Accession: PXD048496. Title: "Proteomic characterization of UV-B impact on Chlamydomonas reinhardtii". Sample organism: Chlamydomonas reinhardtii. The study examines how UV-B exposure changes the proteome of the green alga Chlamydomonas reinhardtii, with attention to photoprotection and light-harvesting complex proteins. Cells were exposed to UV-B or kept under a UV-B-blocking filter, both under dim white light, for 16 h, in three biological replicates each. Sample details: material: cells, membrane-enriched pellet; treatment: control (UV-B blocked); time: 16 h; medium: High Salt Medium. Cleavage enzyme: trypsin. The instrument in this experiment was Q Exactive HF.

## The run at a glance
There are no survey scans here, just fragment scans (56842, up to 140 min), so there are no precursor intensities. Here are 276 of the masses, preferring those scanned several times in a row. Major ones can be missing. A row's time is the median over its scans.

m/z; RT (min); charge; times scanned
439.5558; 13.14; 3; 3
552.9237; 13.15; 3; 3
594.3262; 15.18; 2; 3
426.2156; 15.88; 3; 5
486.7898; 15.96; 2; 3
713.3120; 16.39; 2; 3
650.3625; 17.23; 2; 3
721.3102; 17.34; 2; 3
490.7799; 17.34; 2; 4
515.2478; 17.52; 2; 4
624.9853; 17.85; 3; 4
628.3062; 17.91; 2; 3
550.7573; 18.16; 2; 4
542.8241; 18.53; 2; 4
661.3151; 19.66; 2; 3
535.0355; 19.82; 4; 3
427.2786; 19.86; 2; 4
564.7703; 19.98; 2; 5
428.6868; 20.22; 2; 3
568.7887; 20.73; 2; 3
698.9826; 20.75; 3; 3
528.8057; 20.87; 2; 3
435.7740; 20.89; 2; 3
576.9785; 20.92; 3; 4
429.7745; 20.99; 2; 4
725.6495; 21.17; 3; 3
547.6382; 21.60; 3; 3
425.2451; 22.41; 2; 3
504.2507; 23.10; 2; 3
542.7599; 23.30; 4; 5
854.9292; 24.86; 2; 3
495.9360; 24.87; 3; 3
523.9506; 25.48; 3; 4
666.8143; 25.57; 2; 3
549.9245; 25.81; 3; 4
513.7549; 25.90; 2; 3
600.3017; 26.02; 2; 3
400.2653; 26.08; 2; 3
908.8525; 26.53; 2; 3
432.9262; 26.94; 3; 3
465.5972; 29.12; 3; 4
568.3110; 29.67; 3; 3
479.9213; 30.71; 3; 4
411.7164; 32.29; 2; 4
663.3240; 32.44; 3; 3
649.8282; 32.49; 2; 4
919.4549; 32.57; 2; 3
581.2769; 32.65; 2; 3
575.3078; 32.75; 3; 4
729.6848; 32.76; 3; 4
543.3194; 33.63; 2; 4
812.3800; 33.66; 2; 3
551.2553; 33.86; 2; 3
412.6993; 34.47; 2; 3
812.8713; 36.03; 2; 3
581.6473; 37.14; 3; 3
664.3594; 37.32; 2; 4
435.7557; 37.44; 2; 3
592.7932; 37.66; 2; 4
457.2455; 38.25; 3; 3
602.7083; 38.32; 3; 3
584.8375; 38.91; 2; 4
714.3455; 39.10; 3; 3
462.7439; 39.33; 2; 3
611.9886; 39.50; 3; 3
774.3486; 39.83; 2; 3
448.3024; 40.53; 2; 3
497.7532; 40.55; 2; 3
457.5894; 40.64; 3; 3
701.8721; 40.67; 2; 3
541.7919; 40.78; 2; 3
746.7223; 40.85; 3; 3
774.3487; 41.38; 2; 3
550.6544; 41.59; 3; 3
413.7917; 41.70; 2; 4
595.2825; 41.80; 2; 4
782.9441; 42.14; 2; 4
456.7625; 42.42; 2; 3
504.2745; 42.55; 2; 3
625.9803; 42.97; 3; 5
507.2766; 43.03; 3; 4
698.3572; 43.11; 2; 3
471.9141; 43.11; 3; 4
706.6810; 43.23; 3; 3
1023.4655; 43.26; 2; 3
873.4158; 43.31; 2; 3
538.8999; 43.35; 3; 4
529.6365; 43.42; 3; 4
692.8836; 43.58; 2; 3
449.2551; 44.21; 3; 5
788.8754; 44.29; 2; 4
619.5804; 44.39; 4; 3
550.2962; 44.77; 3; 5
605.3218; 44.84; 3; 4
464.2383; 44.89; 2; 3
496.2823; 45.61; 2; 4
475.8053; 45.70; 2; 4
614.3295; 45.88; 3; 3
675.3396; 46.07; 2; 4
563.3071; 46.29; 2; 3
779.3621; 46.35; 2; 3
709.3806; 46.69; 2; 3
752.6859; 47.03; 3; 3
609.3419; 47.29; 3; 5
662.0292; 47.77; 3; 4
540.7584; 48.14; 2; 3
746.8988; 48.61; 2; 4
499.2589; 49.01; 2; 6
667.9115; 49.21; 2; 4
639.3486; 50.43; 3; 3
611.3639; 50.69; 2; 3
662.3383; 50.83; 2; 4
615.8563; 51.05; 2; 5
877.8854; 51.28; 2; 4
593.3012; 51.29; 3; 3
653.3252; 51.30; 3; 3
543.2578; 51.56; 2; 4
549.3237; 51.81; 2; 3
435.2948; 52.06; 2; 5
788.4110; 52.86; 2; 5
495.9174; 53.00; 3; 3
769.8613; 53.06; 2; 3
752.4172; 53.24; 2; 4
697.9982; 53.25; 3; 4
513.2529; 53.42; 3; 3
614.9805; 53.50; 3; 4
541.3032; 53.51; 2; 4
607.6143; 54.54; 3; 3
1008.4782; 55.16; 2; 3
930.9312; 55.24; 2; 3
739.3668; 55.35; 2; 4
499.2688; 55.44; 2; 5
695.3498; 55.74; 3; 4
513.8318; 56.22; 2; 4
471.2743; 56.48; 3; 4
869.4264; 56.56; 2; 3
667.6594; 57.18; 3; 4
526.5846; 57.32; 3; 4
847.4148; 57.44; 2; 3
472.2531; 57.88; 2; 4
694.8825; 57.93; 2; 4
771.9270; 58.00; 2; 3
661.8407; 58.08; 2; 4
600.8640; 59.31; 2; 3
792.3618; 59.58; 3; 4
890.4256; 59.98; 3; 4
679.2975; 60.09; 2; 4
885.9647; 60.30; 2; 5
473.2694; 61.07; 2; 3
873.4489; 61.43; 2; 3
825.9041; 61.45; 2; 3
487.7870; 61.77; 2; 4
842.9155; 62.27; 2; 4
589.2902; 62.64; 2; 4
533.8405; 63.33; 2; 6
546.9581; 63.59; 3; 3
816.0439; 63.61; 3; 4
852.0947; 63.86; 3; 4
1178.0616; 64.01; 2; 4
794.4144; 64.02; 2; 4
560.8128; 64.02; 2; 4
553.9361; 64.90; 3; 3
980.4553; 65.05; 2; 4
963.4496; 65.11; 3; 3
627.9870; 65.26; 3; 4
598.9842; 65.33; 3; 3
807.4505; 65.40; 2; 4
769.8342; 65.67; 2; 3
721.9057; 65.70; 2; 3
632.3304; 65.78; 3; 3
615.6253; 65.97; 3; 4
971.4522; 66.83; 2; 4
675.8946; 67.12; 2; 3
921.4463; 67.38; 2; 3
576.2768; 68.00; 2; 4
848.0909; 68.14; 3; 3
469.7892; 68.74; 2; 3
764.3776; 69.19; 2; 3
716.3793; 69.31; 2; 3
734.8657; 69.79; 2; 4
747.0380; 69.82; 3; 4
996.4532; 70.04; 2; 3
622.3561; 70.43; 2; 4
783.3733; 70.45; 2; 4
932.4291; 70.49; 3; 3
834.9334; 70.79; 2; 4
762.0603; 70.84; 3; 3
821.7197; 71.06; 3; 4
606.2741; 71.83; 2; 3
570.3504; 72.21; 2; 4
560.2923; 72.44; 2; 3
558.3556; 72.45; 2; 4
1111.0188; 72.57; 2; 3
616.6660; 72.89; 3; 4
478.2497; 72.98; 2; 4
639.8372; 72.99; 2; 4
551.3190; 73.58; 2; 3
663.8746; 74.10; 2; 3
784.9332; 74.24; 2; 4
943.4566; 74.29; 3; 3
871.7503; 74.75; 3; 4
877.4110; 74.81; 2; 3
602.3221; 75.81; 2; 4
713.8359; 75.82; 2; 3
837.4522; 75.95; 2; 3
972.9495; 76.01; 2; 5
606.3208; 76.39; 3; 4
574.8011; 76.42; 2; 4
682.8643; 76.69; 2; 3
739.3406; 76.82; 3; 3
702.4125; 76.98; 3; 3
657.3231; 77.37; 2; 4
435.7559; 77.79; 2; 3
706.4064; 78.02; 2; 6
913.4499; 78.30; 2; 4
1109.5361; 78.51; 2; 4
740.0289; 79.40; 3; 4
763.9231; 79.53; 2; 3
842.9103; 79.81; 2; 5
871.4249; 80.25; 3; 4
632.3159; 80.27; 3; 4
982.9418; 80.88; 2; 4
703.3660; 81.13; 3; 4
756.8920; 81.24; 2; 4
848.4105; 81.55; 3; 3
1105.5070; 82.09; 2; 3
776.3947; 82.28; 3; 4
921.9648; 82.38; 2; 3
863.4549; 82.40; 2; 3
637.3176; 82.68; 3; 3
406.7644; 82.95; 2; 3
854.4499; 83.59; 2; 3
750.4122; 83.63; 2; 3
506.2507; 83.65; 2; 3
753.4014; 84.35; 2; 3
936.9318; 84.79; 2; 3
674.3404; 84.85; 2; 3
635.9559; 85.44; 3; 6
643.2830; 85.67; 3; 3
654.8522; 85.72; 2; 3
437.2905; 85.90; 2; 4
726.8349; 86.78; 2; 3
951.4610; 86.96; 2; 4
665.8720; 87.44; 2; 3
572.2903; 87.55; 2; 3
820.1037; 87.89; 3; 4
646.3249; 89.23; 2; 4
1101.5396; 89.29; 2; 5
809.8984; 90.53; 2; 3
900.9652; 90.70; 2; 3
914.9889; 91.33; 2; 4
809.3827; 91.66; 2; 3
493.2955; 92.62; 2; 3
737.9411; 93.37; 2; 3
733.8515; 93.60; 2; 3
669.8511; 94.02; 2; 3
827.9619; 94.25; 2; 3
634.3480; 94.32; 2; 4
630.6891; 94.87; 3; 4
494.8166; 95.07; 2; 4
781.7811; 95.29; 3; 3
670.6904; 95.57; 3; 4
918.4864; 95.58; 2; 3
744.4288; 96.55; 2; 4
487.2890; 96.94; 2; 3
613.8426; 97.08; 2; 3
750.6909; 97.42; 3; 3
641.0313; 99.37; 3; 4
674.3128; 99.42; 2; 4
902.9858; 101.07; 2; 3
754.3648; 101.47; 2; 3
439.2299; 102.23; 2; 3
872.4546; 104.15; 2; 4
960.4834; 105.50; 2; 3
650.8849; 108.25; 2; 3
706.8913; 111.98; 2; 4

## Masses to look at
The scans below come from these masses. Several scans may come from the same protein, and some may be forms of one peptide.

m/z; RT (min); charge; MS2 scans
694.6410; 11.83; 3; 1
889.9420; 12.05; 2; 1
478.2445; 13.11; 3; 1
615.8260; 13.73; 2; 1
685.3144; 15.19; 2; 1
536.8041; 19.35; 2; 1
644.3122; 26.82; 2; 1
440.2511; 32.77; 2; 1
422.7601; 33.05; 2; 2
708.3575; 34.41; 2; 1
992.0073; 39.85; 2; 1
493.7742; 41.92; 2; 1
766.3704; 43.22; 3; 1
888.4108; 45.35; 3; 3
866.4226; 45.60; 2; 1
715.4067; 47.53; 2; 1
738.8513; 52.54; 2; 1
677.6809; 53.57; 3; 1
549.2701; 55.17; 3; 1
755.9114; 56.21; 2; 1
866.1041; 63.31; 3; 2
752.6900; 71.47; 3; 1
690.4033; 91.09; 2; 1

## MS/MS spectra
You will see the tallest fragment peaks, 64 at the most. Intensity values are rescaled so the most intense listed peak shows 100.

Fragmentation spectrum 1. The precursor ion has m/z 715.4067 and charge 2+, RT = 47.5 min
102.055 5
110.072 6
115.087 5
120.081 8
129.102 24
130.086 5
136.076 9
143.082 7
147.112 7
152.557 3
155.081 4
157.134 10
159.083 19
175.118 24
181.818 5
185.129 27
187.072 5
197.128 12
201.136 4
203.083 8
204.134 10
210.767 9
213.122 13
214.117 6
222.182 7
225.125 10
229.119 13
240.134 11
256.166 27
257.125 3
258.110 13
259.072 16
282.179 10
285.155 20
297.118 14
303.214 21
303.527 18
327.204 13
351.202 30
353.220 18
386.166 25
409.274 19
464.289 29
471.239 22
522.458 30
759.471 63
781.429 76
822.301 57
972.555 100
Proposed peptide: IAAAADSAPVVIFGK
Posterior probability: 0.99
Could also be: nothing close
Protein: Uncharacterized protein (CHLRE_13g584200v5, A8HU96)
Fragment matches: {"120.081": "F immonium", "129.102": "y1-H2O", "130.086": "y1-NH3", "147.112": "y1", "157.134": "a2", "185.129": "b2", "204.134": "y2", "214.117": "int AAA", "256.166": "b3", "258.110": "int AAD", "285.155": "int AAAA", "327.204": "b4", "351.202": "y3", "464.289": "y4", "759.471": "y7"}

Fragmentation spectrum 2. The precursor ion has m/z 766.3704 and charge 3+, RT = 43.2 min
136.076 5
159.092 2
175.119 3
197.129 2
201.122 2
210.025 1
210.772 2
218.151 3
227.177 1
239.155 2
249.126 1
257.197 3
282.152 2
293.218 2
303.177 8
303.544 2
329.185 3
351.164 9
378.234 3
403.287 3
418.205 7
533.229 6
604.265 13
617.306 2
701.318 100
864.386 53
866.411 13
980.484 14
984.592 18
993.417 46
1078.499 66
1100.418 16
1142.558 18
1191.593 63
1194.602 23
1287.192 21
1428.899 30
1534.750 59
Proposed peptide: KVLYNDETDLLEYPADDGAR
Posterior probability: 0.99
Could also be: nothing close
Protein: Uncharacterized protein (CHLRE_17g722750v5, A8J6H7)
Fragment matches: {"136.076": "Y immonium", "175.119": "y1", "227.177": "int LL", "303.177": "y3", "351.164": "y7++", "418.205": "y4", "533.229": "y5", "604.265": "y6", "701.318": "y7", "864.386": "y8", "993.417": "y9", "1078.499": "b9", "1191.593": "b10"}

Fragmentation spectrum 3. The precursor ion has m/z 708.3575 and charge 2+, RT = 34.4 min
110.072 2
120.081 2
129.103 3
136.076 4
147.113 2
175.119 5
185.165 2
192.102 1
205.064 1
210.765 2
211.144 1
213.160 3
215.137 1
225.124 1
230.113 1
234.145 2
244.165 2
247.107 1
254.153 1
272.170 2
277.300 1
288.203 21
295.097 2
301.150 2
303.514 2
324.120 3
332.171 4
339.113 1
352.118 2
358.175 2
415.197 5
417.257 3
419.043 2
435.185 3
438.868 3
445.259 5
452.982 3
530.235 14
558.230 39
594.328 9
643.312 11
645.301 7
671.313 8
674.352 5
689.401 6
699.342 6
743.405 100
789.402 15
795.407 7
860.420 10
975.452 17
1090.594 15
Proposed peptide: unknown

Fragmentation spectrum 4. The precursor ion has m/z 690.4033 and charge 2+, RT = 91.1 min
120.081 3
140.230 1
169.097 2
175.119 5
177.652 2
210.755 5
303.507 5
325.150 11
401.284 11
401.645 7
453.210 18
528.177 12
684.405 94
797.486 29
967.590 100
Proposed peptide: QAAAAGLLPADLLR
Posterior probability: 0.90
Could also be: nothing close
Protein: SAP domain-containing protein (CHLRE_15g635650v5, A0A0M5MUP5)
Fragment matches: {"169.097": "int PA", "175.119": "y1", "325.150": "b4-NH3", "401.284": "y3", "453.210": "b6-NH3", "684.405": "y6", "797.486": "y7", "967.590": "y9"}

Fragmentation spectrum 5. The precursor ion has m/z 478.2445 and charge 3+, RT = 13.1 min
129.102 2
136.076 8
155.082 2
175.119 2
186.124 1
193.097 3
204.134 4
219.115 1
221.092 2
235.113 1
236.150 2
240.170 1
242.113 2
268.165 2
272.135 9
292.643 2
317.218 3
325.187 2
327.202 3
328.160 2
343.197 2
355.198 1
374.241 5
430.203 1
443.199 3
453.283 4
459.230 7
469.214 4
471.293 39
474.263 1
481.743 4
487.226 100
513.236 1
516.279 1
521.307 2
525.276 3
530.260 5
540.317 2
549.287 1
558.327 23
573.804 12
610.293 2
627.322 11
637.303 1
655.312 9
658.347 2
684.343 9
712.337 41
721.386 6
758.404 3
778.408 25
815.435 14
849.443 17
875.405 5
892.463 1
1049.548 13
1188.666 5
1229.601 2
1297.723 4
Proposed peptide: TGAGPADLAPPHSGGK
Posterior probability: 0.60
Could also be: nothing close
Protein: RRM domain-containing protein (CHLRE_13g562650v5, A0A2K3CZ19), if the peptide is right
Fragment matches: {"129.102": "y1-H2O", "186.124": "y2-H2O", "204.134": "y2", "525.276": "y11++", "573.804": "y12++", "1049.548": "y11", "1229.601": "b14"}

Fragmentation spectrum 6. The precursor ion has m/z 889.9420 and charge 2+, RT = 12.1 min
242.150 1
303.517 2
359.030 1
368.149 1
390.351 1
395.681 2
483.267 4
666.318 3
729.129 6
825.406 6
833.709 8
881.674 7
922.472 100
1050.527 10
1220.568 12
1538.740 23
Proposed peptide: LQAGSGSGAQPPSSAPGGPR
Posterior probability: 0.90
Could also be: nothing close
Protein: non-specific serine/threonine protein kinase (CHLRE_09g412750v5, A0A2K3DFR1)
Fragment matches: {"242.150": "b2", "483.267": "y5", "922.472": "y10", "1050.527": "y11"}

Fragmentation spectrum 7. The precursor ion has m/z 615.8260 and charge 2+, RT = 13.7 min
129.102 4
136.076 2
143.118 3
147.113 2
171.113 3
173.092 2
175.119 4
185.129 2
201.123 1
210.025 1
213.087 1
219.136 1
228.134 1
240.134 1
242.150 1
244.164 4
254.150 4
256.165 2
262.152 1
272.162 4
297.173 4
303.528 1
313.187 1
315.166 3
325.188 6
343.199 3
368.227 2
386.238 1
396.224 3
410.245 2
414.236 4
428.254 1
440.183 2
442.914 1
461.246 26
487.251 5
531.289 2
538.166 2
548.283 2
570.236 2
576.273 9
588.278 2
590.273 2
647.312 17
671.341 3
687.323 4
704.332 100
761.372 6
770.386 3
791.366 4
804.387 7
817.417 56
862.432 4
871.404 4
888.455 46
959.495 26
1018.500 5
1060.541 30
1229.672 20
Proposed peptide: AVTAALGADGAASR
Posterior probability: 0.99
Could also be: nothing close
Protein: tRNA ligase phosphodiesterase domain-containing protein (CHLRE_07g352800v5, A0A2K3DLH3)
Fragment matches: {"143.118": "a2", "171.113": "b2", "173.092": "int TA", "175.119": "y1", "185.129": "int AL", "201.123": "int VT", "242.150": "int ALG", "244.164": "a3", "254.150": "b3-H2O", "256.165": "int AAL", "262.152": "y2", "272.162": "b3", "313.187": "int AALG", "325.188": "b4-H2O", "343.199": "b4", "386.238": "a5", "396.224": "b5-H2O", "414.236": "b5", "461.246": "y5", "576.273": "y6", "647.312": "y7", "704.332": "y8", "817.417": "y9", "888.455": "y10", "959.495": "y11", "1060.541": "y12"}

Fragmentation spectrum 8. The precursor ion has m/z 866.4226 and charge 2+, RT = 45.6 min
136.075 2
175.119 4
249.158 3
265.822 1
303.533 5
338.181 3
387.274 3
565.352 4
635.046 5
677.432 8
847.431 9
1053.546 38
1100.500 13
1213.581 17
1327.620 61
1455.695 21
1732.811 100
Proposed peptide: YLQNC(cam)SSSDLLLYR
Posterior probability: 0.99
Could also be: nothing close
Protein: tRNA ligase phosphodiesterase domain-containing protein (CHLRE_07g352800v5, A0A2K3DLH3)
Fragment matches: {"136.075": "Y immonium", "175.119": "y1", "249.158": "a2", "338.181": "y2", "677.432": "y5", "1053.546": "y9", "1213.581": "y10", "1327.620": "y11", "1455.695": "y12"}

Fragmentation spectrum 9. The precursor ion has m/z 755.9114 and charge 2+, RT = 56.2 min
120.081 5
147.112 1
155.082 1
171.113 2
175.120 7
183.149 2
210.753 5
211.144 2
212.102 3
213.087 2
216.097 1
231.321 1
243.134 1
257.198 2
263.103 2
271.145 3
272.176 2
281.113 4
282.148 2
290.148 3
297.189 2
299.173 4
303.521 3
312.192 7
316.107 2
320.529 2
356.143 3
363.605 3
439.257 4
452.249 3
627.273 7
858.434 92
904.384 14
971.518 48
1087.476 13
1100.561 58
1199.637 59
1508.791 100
Proposed peptide: TPLVELPLGATEDR
Posterior probability: 0.90
Could also be: nothing close
Protein: Mg-protoporphyrin IX chelatase (CHLRE_12g510800v5, A8IKQ6)
Fragment matches: {"171.113": "a2", "175.120": "y1", "183.149": "int PL-CO", "211.144": "int PL", "243.134": "int EL", "290.148": "y2", "312.192": "b3", "439.257": "int PLVE", "858.434": "y8", "971.518": "y9", "1100.561": "y10", "1199.637": "y11"}

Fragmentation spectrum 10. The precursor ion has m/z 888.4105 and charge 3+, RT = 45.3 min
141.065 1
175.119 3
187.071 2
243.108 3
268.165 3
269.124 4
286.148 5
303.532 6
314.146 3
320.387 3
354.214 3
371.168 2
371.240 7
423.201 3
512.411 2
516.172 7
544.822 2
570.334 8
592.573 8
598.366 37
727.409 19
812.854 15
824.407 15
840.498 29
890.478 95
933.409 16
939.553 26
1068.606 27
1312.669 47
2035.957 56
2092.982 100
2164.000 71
Proposed peptide: GAGGAGEAGGLADDDHDEEVLEGGLPVR
Posterior probability: 0.99
Could also be: nothing close
Protein: SAP domain-containing protein (CHLRE_15g635650v5, A0A0M5MUP5)
Fragment matches: {"175.119": "y1", "187.071": "int GE", "243.108": "b4", "268.165": "int GLP", "286.148": "a5", "314.146": "b5", "354.214": "y3-NH3", "371.168": "b6", "371.240": "y3", "598.366": "y6", "727.409": "y7", "840.498": "y8", "939.553": "y9", "1068.606": "y10", "1312.669": "y12", "2035.957": "y19", "2092.982": "y20", "2164.000": "y21"}

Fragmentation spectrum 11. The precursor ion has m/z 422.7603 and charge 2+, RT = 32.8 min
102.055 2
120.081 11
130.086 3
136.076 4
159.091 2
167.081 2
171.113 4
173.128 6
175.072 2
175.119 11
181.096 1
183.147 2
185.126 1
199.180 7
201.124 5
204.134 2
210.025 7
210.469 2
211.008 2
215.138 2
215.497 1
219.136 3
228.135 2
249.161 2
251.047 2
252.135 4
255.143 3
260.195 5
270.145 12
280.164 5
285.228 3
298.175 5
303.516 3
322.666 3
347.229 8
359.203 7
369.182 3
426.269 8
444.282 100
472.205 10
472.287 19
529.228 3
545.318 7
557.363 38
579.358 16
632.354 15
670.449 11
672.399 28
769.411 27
Proposed peptide: SSLIPSLK
Posterior probability: 0.99
Could also be: nothing close
Protein: Uncharacterized protein (CHLRE_17g722750v5, A8J6H7)
Fragment matches: {"130.086": "y1-NH3", "173.128": "int SL-CO", "175.072": "b2", "201.124": "int SL", "260.195": "y2", "270.145": "b3-H2O", "280.164": "int IPS-H2O", "298.175": "int IPS", "347.229": "y3", "426.269": "y4-H2O", "444.282": "y4", "557.363": "y5", "670.449": "y6"}

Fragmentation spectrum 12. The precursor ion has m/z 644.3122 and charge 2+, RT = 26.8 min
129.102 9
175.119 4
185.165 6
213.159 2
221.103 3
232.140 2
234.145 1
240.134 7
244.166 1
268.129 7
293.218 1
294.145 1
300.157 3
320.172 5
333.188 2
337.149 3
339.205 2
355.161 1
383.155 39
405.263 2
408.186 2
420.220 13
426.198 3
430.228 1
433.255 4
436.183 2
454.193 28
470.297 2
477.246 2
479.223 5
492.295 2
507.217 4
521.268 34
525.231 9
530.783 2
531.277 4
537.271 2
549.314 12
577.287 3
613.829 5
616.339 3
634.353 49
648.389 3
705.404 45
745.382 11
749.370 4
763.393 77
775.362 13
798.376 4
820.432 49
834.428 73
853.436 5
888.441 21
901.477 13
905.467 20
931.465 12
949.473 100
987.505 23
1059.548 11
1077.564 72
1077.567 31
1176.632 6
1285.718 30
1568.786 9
Proposed peptide: (pyro)-QGVDAAELTSTGR
Posterior probability: 0.99
Could also be: nothing close
Protein: Uncharacterized protein (CHLRE_17g722750v5, A8J6H7)
Fragment matches: {"175.119": "y1", "232.140": "y2", "240.134": "a3", "268.129": "b3", "333.188": "y3", "355.161": "a4", "383.155": "b4", "420.220": "y4", "426.198": "a5", "436.183": "b5-H2O", "454.193": "b5", "507.217": "b6-H2O", "521.268": "y5", "525.231": "b6", "616.339": "y6-H2O", "634.353": "y6", "745.382": "y7-H2O", "763.393": "y7", "834.428": "y8", "888.441": "y9-NH3", "905.467": "y9"}

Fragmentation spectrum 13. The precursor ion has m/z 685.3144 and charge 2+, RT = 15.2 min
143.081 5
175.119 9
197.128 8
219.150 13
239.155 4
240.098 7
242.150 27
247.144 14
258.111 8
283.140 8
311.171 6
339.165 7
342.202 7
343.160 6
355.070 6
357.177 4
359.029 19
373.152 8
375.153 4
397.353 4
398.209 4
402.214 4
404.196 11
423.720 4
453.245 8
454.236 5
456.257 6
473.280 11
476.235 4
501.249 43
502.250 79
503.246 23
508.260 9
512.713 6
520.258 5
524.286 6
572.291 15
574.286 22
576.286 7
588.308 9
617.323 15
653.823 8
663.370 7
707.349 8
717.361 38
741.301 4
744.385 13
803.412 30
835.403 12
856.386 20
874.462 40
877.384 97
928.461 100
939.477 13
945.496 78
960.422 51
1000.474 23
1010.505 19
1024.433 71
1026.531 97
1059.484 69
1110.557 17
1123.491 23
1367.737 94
Proposed peptide: VFVM(ox)C(cam)EDQAVR
Posterior probability: 0.99
Could also be: nothing close
Protein: glycine--tRNA ligase (CHLRE_10g433000v5, A0A2K3D9Z9)
Fragment matches: {"175.119": "y1", "219.150": "a2", "247.144": "b2", "456.257": "y4-NH3", "473.280": "y4", "512.713": "y8++", "588.308": "y5", "717.361": "y6", "877.384": "y7", "960.422": "y8-CH4SO", "1024.433": "y8", "1059.484": "y9-CH4SO", "1123.491": "y9"}

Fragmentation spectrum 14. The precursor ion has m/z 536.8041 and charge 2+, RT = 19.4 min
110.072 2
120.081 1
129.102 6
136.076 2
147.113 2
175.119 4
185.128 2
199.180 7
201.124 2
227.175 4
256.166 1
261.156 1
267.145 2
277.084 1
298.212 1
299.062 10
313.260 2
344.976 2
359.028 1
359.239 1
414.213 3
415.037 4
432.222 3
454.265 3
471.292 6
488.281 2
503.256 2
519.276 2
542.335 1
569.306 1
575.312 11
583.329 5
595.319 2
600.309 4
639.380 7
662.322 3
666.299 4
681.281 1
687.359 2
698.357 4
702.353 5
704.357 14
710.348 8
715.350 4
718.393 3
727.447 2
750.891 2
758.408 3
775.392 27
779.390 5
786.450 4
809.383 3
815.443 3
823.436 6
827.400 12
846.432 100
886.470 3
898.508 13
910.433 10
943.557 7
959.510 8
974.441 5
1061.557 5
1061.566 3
Proposed peptide: LLAAESEALR
Posterior probability: 0.99
Could also be: nothing close
Protein: SAP domain-containing protein (CHLRE_15g635650v5, A0A0M5MUP5)
Fragment matches: {"175.119": "y1", "185.128": "int LA", "199.180": "a2", "227.175": "b2", "256.166": "int LAA", "298.212": "b3", "359.239": "y3", "488.281": "y4", "575.312": "y5", "704.357": "y6", "775.392": "y7", "846.432": "y8", "959.510": "y9"}

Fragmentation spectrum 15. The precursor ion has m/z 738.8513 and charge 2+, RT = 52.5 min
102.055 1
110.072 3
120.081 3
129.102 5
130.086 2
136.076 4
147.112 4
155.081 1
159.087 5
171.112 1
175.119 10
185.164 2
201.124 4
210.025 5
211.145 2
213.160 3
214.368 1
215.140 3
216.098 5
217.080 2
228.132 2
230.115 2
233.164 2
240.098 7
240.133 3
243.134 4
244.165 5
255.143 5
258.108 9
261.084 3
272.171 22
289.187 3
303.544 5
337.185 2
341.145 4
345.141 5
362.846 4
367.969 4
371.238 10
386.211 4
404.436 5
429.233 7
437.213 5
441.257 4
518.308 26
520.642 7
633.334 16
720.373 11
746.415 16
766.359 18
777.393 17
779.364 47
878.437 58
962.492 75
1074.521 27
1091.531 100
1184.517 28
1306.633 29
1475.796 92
Proposed peptide: (ac)-GASQESELDFVPR
Posterior probability: 0.99
Could also be: nothing close
Protein: Uncharacterized protein (CHLRE_17g722750v5, A8J6H7)
Fragment matches: {"102.055": "E immonium", "120.081": "F immonium", "175.119": "y1", "215.140": "int EL-CO", "216.098": "int SQ", "217.080": "int ES", "230.115": "a3", "240.098": "b3-H2O", "243.134": "int EL", "255.143": "y2-NH3", "258.108": "b3", "272.171": "y2", "345.141": "int SQE", "371.238": "y3", "429.233": "y7-H2O++", "518.308": "y4", "633.334": "y5", "746.415": "y6", "962.492": "y8", "1074.521": "y9-NH3", "1091.531": "y9", "1306.633": "y11"}
Probably mixed in: LGEHNIDVLEGNEQFINAAK, charge 3, m/z 737.71; its peaks: y1 147.112, b2 171.112, y3 289.187, b4 437.213, b7 779.364, b8 878.437

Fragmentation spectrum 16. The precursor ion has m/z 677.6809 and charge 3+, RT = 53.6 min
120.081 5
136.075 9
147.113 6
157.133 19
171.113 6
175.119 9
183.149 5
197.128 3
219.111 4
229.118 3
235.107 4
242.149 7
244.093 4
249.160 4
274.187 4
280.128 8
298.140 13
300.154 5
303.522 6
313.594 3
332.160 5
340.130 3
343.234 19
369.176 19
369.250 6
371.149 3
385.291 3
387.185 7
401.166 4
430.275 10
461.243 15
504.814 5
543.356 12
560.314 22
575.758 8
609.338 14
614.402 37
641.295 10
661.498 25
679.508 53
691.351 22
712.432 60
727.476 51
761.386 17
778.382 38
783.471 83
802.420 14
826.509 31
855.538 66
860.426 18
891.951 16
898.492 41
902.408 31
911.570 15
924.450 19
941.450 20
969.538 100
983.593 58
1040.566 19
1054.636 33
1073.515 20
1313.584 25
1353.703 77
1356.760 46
Proposed peptide: unknown
Several fragments fit a peptide of similar m/z: AFNPTQAEETYSMVTANR, charge 3, m/z 677.31; its peaks: y1 175.119, b2 219.111, y4 461.243, y5 560.314, y6 691.351, y7 778.382, y8 941.450

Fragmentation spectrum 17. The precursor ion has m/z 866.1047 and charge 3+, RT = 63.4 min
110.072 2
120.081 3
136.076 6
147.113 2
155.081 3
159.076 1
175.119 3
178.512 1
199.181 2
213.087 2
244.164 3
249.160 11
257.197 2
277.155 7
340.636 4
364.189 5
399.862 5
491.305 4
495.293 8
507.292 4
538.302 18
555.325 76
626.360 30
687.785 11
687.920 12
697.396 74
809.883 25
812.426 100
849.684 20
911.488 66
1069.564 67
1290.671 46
Proposed peptide: YLSAASN(deam)GDHGAGVLLSAVDAAPPVSR
Posterior probability: 0.90
Could also be: nothing close
Protein: SAP domain-containing protein (CHLRE_15g635650v5, A0A0M5MUP5)
Fragment matches: {"110.072": "H immonium", "136.076": "Y immonium", "159.076": "int SA", "175.119": "y1", "249.160": "a2", "277.155": "b2", "364.189": "b3", "538.302": "y5-NH3", "555.325": "y5", "626.360": "y6", "697.396": "y7", "812.426": "y8", "911.488": "y9", "1069.564": "y11"}

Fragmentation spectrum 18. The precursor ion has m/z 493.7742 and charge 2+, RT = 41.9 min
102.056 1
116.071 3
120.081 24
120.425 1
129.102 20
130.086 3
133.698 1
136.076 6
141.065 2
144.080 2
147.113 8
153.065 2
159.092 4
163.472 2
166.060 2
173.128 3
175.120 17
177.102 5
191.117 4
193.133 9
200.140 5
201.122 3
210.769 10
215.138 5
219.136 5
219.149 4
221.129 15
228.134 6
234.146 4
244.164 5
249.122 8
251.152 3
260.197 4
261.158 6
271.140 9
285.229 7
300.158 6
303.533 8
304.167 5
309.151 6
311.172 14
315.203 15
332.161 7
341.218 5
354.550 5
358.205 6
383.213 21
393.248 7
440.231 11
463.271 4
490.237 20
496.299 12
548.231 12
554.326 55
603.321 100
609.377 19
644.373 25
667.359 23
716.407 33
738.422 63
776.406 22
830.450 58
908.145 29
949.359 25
Proposed peptide: GVNILWER
Posterior probability: 0.99
Could also be: nothing close
Protein: Uncharacterized protein (CHLRE_13g584200v5, A8HU96)
Fragment matches: {"102.056": "E immonium", "129.102": "a2", "159.092": "W immonium", "175.120": "y1", "271.140": "b3", "304.167": "y2", "341.218": "int NIL", "490.237": "y3", "603.321": "y4", "716.407": "y5", "830.450": "y6"}

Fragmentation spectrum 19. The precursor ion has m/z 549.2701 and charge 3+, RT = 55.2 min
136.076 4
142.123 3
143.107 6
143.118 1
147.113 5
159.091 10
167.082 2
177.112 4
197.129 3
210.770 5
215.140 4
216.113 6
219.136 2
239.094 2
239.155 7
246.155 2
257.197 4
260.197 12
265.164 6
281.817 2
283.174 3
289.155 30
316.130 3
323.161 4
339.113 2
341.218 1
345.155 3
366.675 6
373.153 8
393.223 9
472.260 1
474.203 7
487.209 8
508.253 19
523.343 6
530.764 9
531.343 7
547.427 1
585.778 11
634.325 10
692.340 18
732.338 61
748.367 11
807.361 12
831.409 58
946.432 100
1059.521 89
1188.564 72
Proposed peptide: ITGWELDVSHDFAR
Posterior probability: 0.99
Could also be: nothing close
Protein: Uncharacterized protein (CHLRE_17g722750v5, A8J6H7)
Fragment matches: {"159.091": "W immonium", "197.129": "b2-H2O", "215.140": "b2", "246.155": "y2", "316.130": "int WE", "323.161": "y5++", "345.155": "int TGW", "366.675": "y6++", "373.153": "int GWE", "393.223": "y3", "508.253": "y4", "585.778": "y10-H2O++", "732.338": "y6", "831.409": "y7", "946.432": "y8", "1059.521": "y9", "1188.564": "y10"}

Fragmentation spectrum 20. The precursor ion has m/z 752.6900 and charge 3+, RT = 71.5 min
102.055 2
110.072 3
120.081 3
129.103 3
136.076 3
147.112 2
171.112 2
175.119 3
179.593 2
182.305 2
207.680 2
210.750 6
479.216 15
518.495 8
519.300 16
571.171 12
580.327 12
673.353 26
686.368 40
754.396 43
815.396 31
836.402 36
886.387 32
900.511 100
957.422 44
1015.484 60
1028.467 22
Proposed peptide: AGASDAEAAAAAAAAAAEEPEVWR
Posterior probability: 0.90
Could also be: nothing close
Protein: SAP domain-containing protein (CHLRE_15g635650v5, A0A0M5MUP5)
Fragment matches: {"102.055": "E immonium", "175.119": "y1", "686.368": "y5", "815.396": "y6", "886.387": "b11", "957.422": "b12", "1015.484": "y8", "1028.467": "b13"}

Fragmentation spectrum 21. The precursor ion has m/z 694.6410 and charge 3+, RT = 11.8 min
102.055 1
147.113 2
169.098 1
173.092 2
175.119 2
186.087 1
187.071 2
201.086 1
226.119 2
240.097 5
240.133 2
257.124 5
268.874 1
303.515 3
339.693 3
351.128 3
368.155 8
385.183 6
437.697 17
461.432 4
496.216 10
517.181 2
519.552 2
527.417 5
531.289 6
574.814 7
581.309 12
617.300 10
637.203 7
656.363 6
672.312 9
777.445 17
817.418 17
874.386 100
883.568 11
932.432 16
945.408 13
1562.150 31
Proposed peptide: (pyro)-QQQQQQQGEAAPC(cam)DAAGQR
Posterior probability: 0.90
Could also be: nothing close
Protein: tRNA ligase phosphodiesterase domain-containing protein (CHLRE_07g352800v5, A0A2K3DLH3)
Fragment matches: {"102.055": "E immonium", "169.098": "int AP", "173.092": "int EA-CO", "175.119": "y1", "186.087": "int QG", "187.071": "int GE", "201.086": "int EA", "240.097": "b2", "240.133": "int AAP", "257.124": "int QQ", "351.128": "b3-NH3", "368.155": "b3", "385.183": "int QQQ", "437.697": "y8++", "496.216": "b4", "617.300": "y6", "874.386": "y8", "945.408": "y9"}

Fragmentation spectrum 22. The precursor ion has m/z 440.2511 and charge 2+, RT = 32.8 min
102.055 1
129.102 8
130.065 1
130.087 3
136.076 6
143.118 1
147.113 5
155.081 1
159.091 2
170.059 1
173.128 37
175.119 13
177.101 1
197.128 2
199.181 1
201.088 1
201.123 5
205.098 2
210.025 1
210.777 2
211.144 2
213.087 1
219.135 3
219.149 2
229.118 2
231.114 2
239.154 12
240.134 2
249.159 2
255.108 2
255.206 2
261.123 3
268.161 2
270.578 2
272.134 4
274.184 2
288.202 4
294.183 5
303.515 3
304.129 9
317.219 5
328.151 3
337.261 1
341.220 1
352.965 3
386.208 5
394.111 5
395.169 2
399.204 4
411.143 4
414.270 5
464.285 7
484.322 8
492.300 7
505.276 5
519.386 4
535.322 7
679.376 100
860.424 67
Proposed peptide: SIGSAFGLK
Posterior probability: 0.98
Could also be: nothing close
Protein: Uncharacterized protein (CHLRE_17g722750v5, A8J6H7)
Fragment matches: {"129.102": "y1-H2O", "130.087": "y1-NH3", "147.113": "y1", "173.128": "a2", "177.101": "int FG-CO", "201.123": "b2", "205.098": "int FG", "240.134": "b3-H2O", "268.161": "y5++", "317.219": "y3", "464.285": "y4", "535.322": "y5", "679.376": "y7"}

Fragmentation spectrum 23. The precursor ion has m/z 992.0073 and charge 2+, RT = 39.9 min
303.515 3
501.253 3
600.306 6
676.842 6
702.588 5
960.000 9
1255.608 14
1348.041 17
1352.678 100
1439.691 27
Proposed peptide: ESLTLSPGPGPTVVDTEAGR
Posterior probability: 0.60
Could also be: nothing close
Protein: CN hydrolase domain-containing protein (CHLRE_11g467717v5, A0A2K3D7T0), if the peptide is right
Fragment matches: {"676.842": "y14++", "1255.608": "y13", "1352.678": "y14", "1439.691": "y15"}

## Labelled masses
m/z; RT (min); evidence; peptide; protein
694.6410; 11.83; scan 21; (pyro)-QQQQQQQGEAAPC(cam)DAAGQR; tRNA ligase phosphodiesterase domain-containing protein (A0A2K3DLH3)
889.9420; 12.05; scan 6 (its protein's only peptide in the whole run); LQAGSGSGAQPPSSAPGGPR; non-specific serine/threonine protein kinase (A0A2K3DFR1) (rests on one peptide)
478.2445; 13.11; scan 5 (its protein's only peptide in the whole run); TGAGPADLAPPHSGGK (uncertain); RRM domain-containing protein (A0A2K3CZ19), if the peptide is right (rests on one peptide)
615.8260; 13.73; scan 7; AVTAALGADGAASR; tRNA ligase phosphodiesterase domain-containing protein (A0A2K3DLH3)
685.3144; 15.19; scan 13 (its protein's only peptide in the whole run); VFVM(ox)C(cam)EDQAVR; glycine--tRNA ligase (A0A2K3D9Z9) (rests on one peptide)
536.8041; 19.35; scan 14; LLAAESEALR; SAP domain-containing protein (A0A0M5MUP5)
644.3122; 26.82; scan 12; (pyro)-QGVDAAELTSTGR; Uncharacterized protein (A8J6H7)
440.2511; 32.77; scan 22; SIGSAFGLK; Uncharacterized protein (A8J6H7)
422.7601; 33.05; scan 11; SSLIPSLK; Uncharacterized protein (A8J6H7)
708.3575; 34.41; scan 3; unassigned; -
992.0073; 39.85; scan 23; ESLTLSPGPGPTVVDTEAGR (uncertain); CN hydrolase domain-containing protein (A0A2K3D7T0), if the peptide is right
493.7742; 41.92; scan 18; GVNILWER; Uncharacterized protein (A8HU96)
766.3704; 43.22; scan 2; KVLYNDETDLLEYPADDGAR; Uncharacterized protein (A8J6H7)
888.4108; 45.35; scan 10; GAGGAGEAGGLADDDHDEEVLEGGLPVR; SAP domain-containing protein (A0A0M5MUP5)
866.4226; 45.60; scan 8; YLQNC(cam)SSSDLLLYR; tRNA ligase phosphodiesterase domain-containing protein (A0A2K3DLH3)
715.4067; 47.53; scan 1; IAAAADSAPVVIFGK; Uncharacterized protein (A8HU96)
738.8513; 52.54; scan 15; (ac)-GASQESELDFVPR; Uncharacterized protein (A8J6H7)
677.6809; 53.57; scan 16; unassigned; -
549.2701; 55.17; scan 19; ITGWELDVSHDFAR; Uncharacterized protein (A8J6H7)
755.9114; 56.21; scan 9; TPLVELPLGATEDR; Mg-protoporphyrin IX chelatase (A8IKQ6)
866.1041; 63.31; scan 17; YLSAASN(deam)GDHGAGVLLSAVDAAPPVSR; SAP domain-containing protein (A0A0M5MUP5)
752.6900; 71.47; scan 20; AGASDAEAAAAAAAAAAEEPEVWR; SAP domain-containing protein (A0A0M5MUP5)
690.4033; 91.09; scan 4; QAAAAGLLPADLLR; SAP domain-containing protein (A0A0M5MUP5)

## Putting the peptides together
- Scans 1 and 18: 2 peptides of Uncharacterized protein (CHLRE_13g584200v5, A8HU96). These scans cover residues 34-48 and 931-938 of its 940 residues.
- Scans 2, 11, 12, 15, 19 and 22: 6 peptides of Uncharacterized protein (CHLRE_17g722750v5, A8J6H7). These scans cover residues 2-14, 24-32, 49-61, 104-111, 178-197 and 272-285 of its 363 residues.
- Scans 4, 10, 14, 17 and 20: 5 peptides of SAP domain-containing protein (CHLRE_15g635650v5, A0A0M5MUP5). These scans cover residues 316-325, 559-586, 1113-1136, 1268-1294 and 2584-2597 of its 2794 residues.
- Scans 7, 8 and 21: 3 peptides of tRNA ligase phosphodiesterase domain-containing protein (CHLRE_07g352800v5, A0A2K3DLH3). These scans cover residues 52-70, 88-101 and 818-831 of its 1396 residues.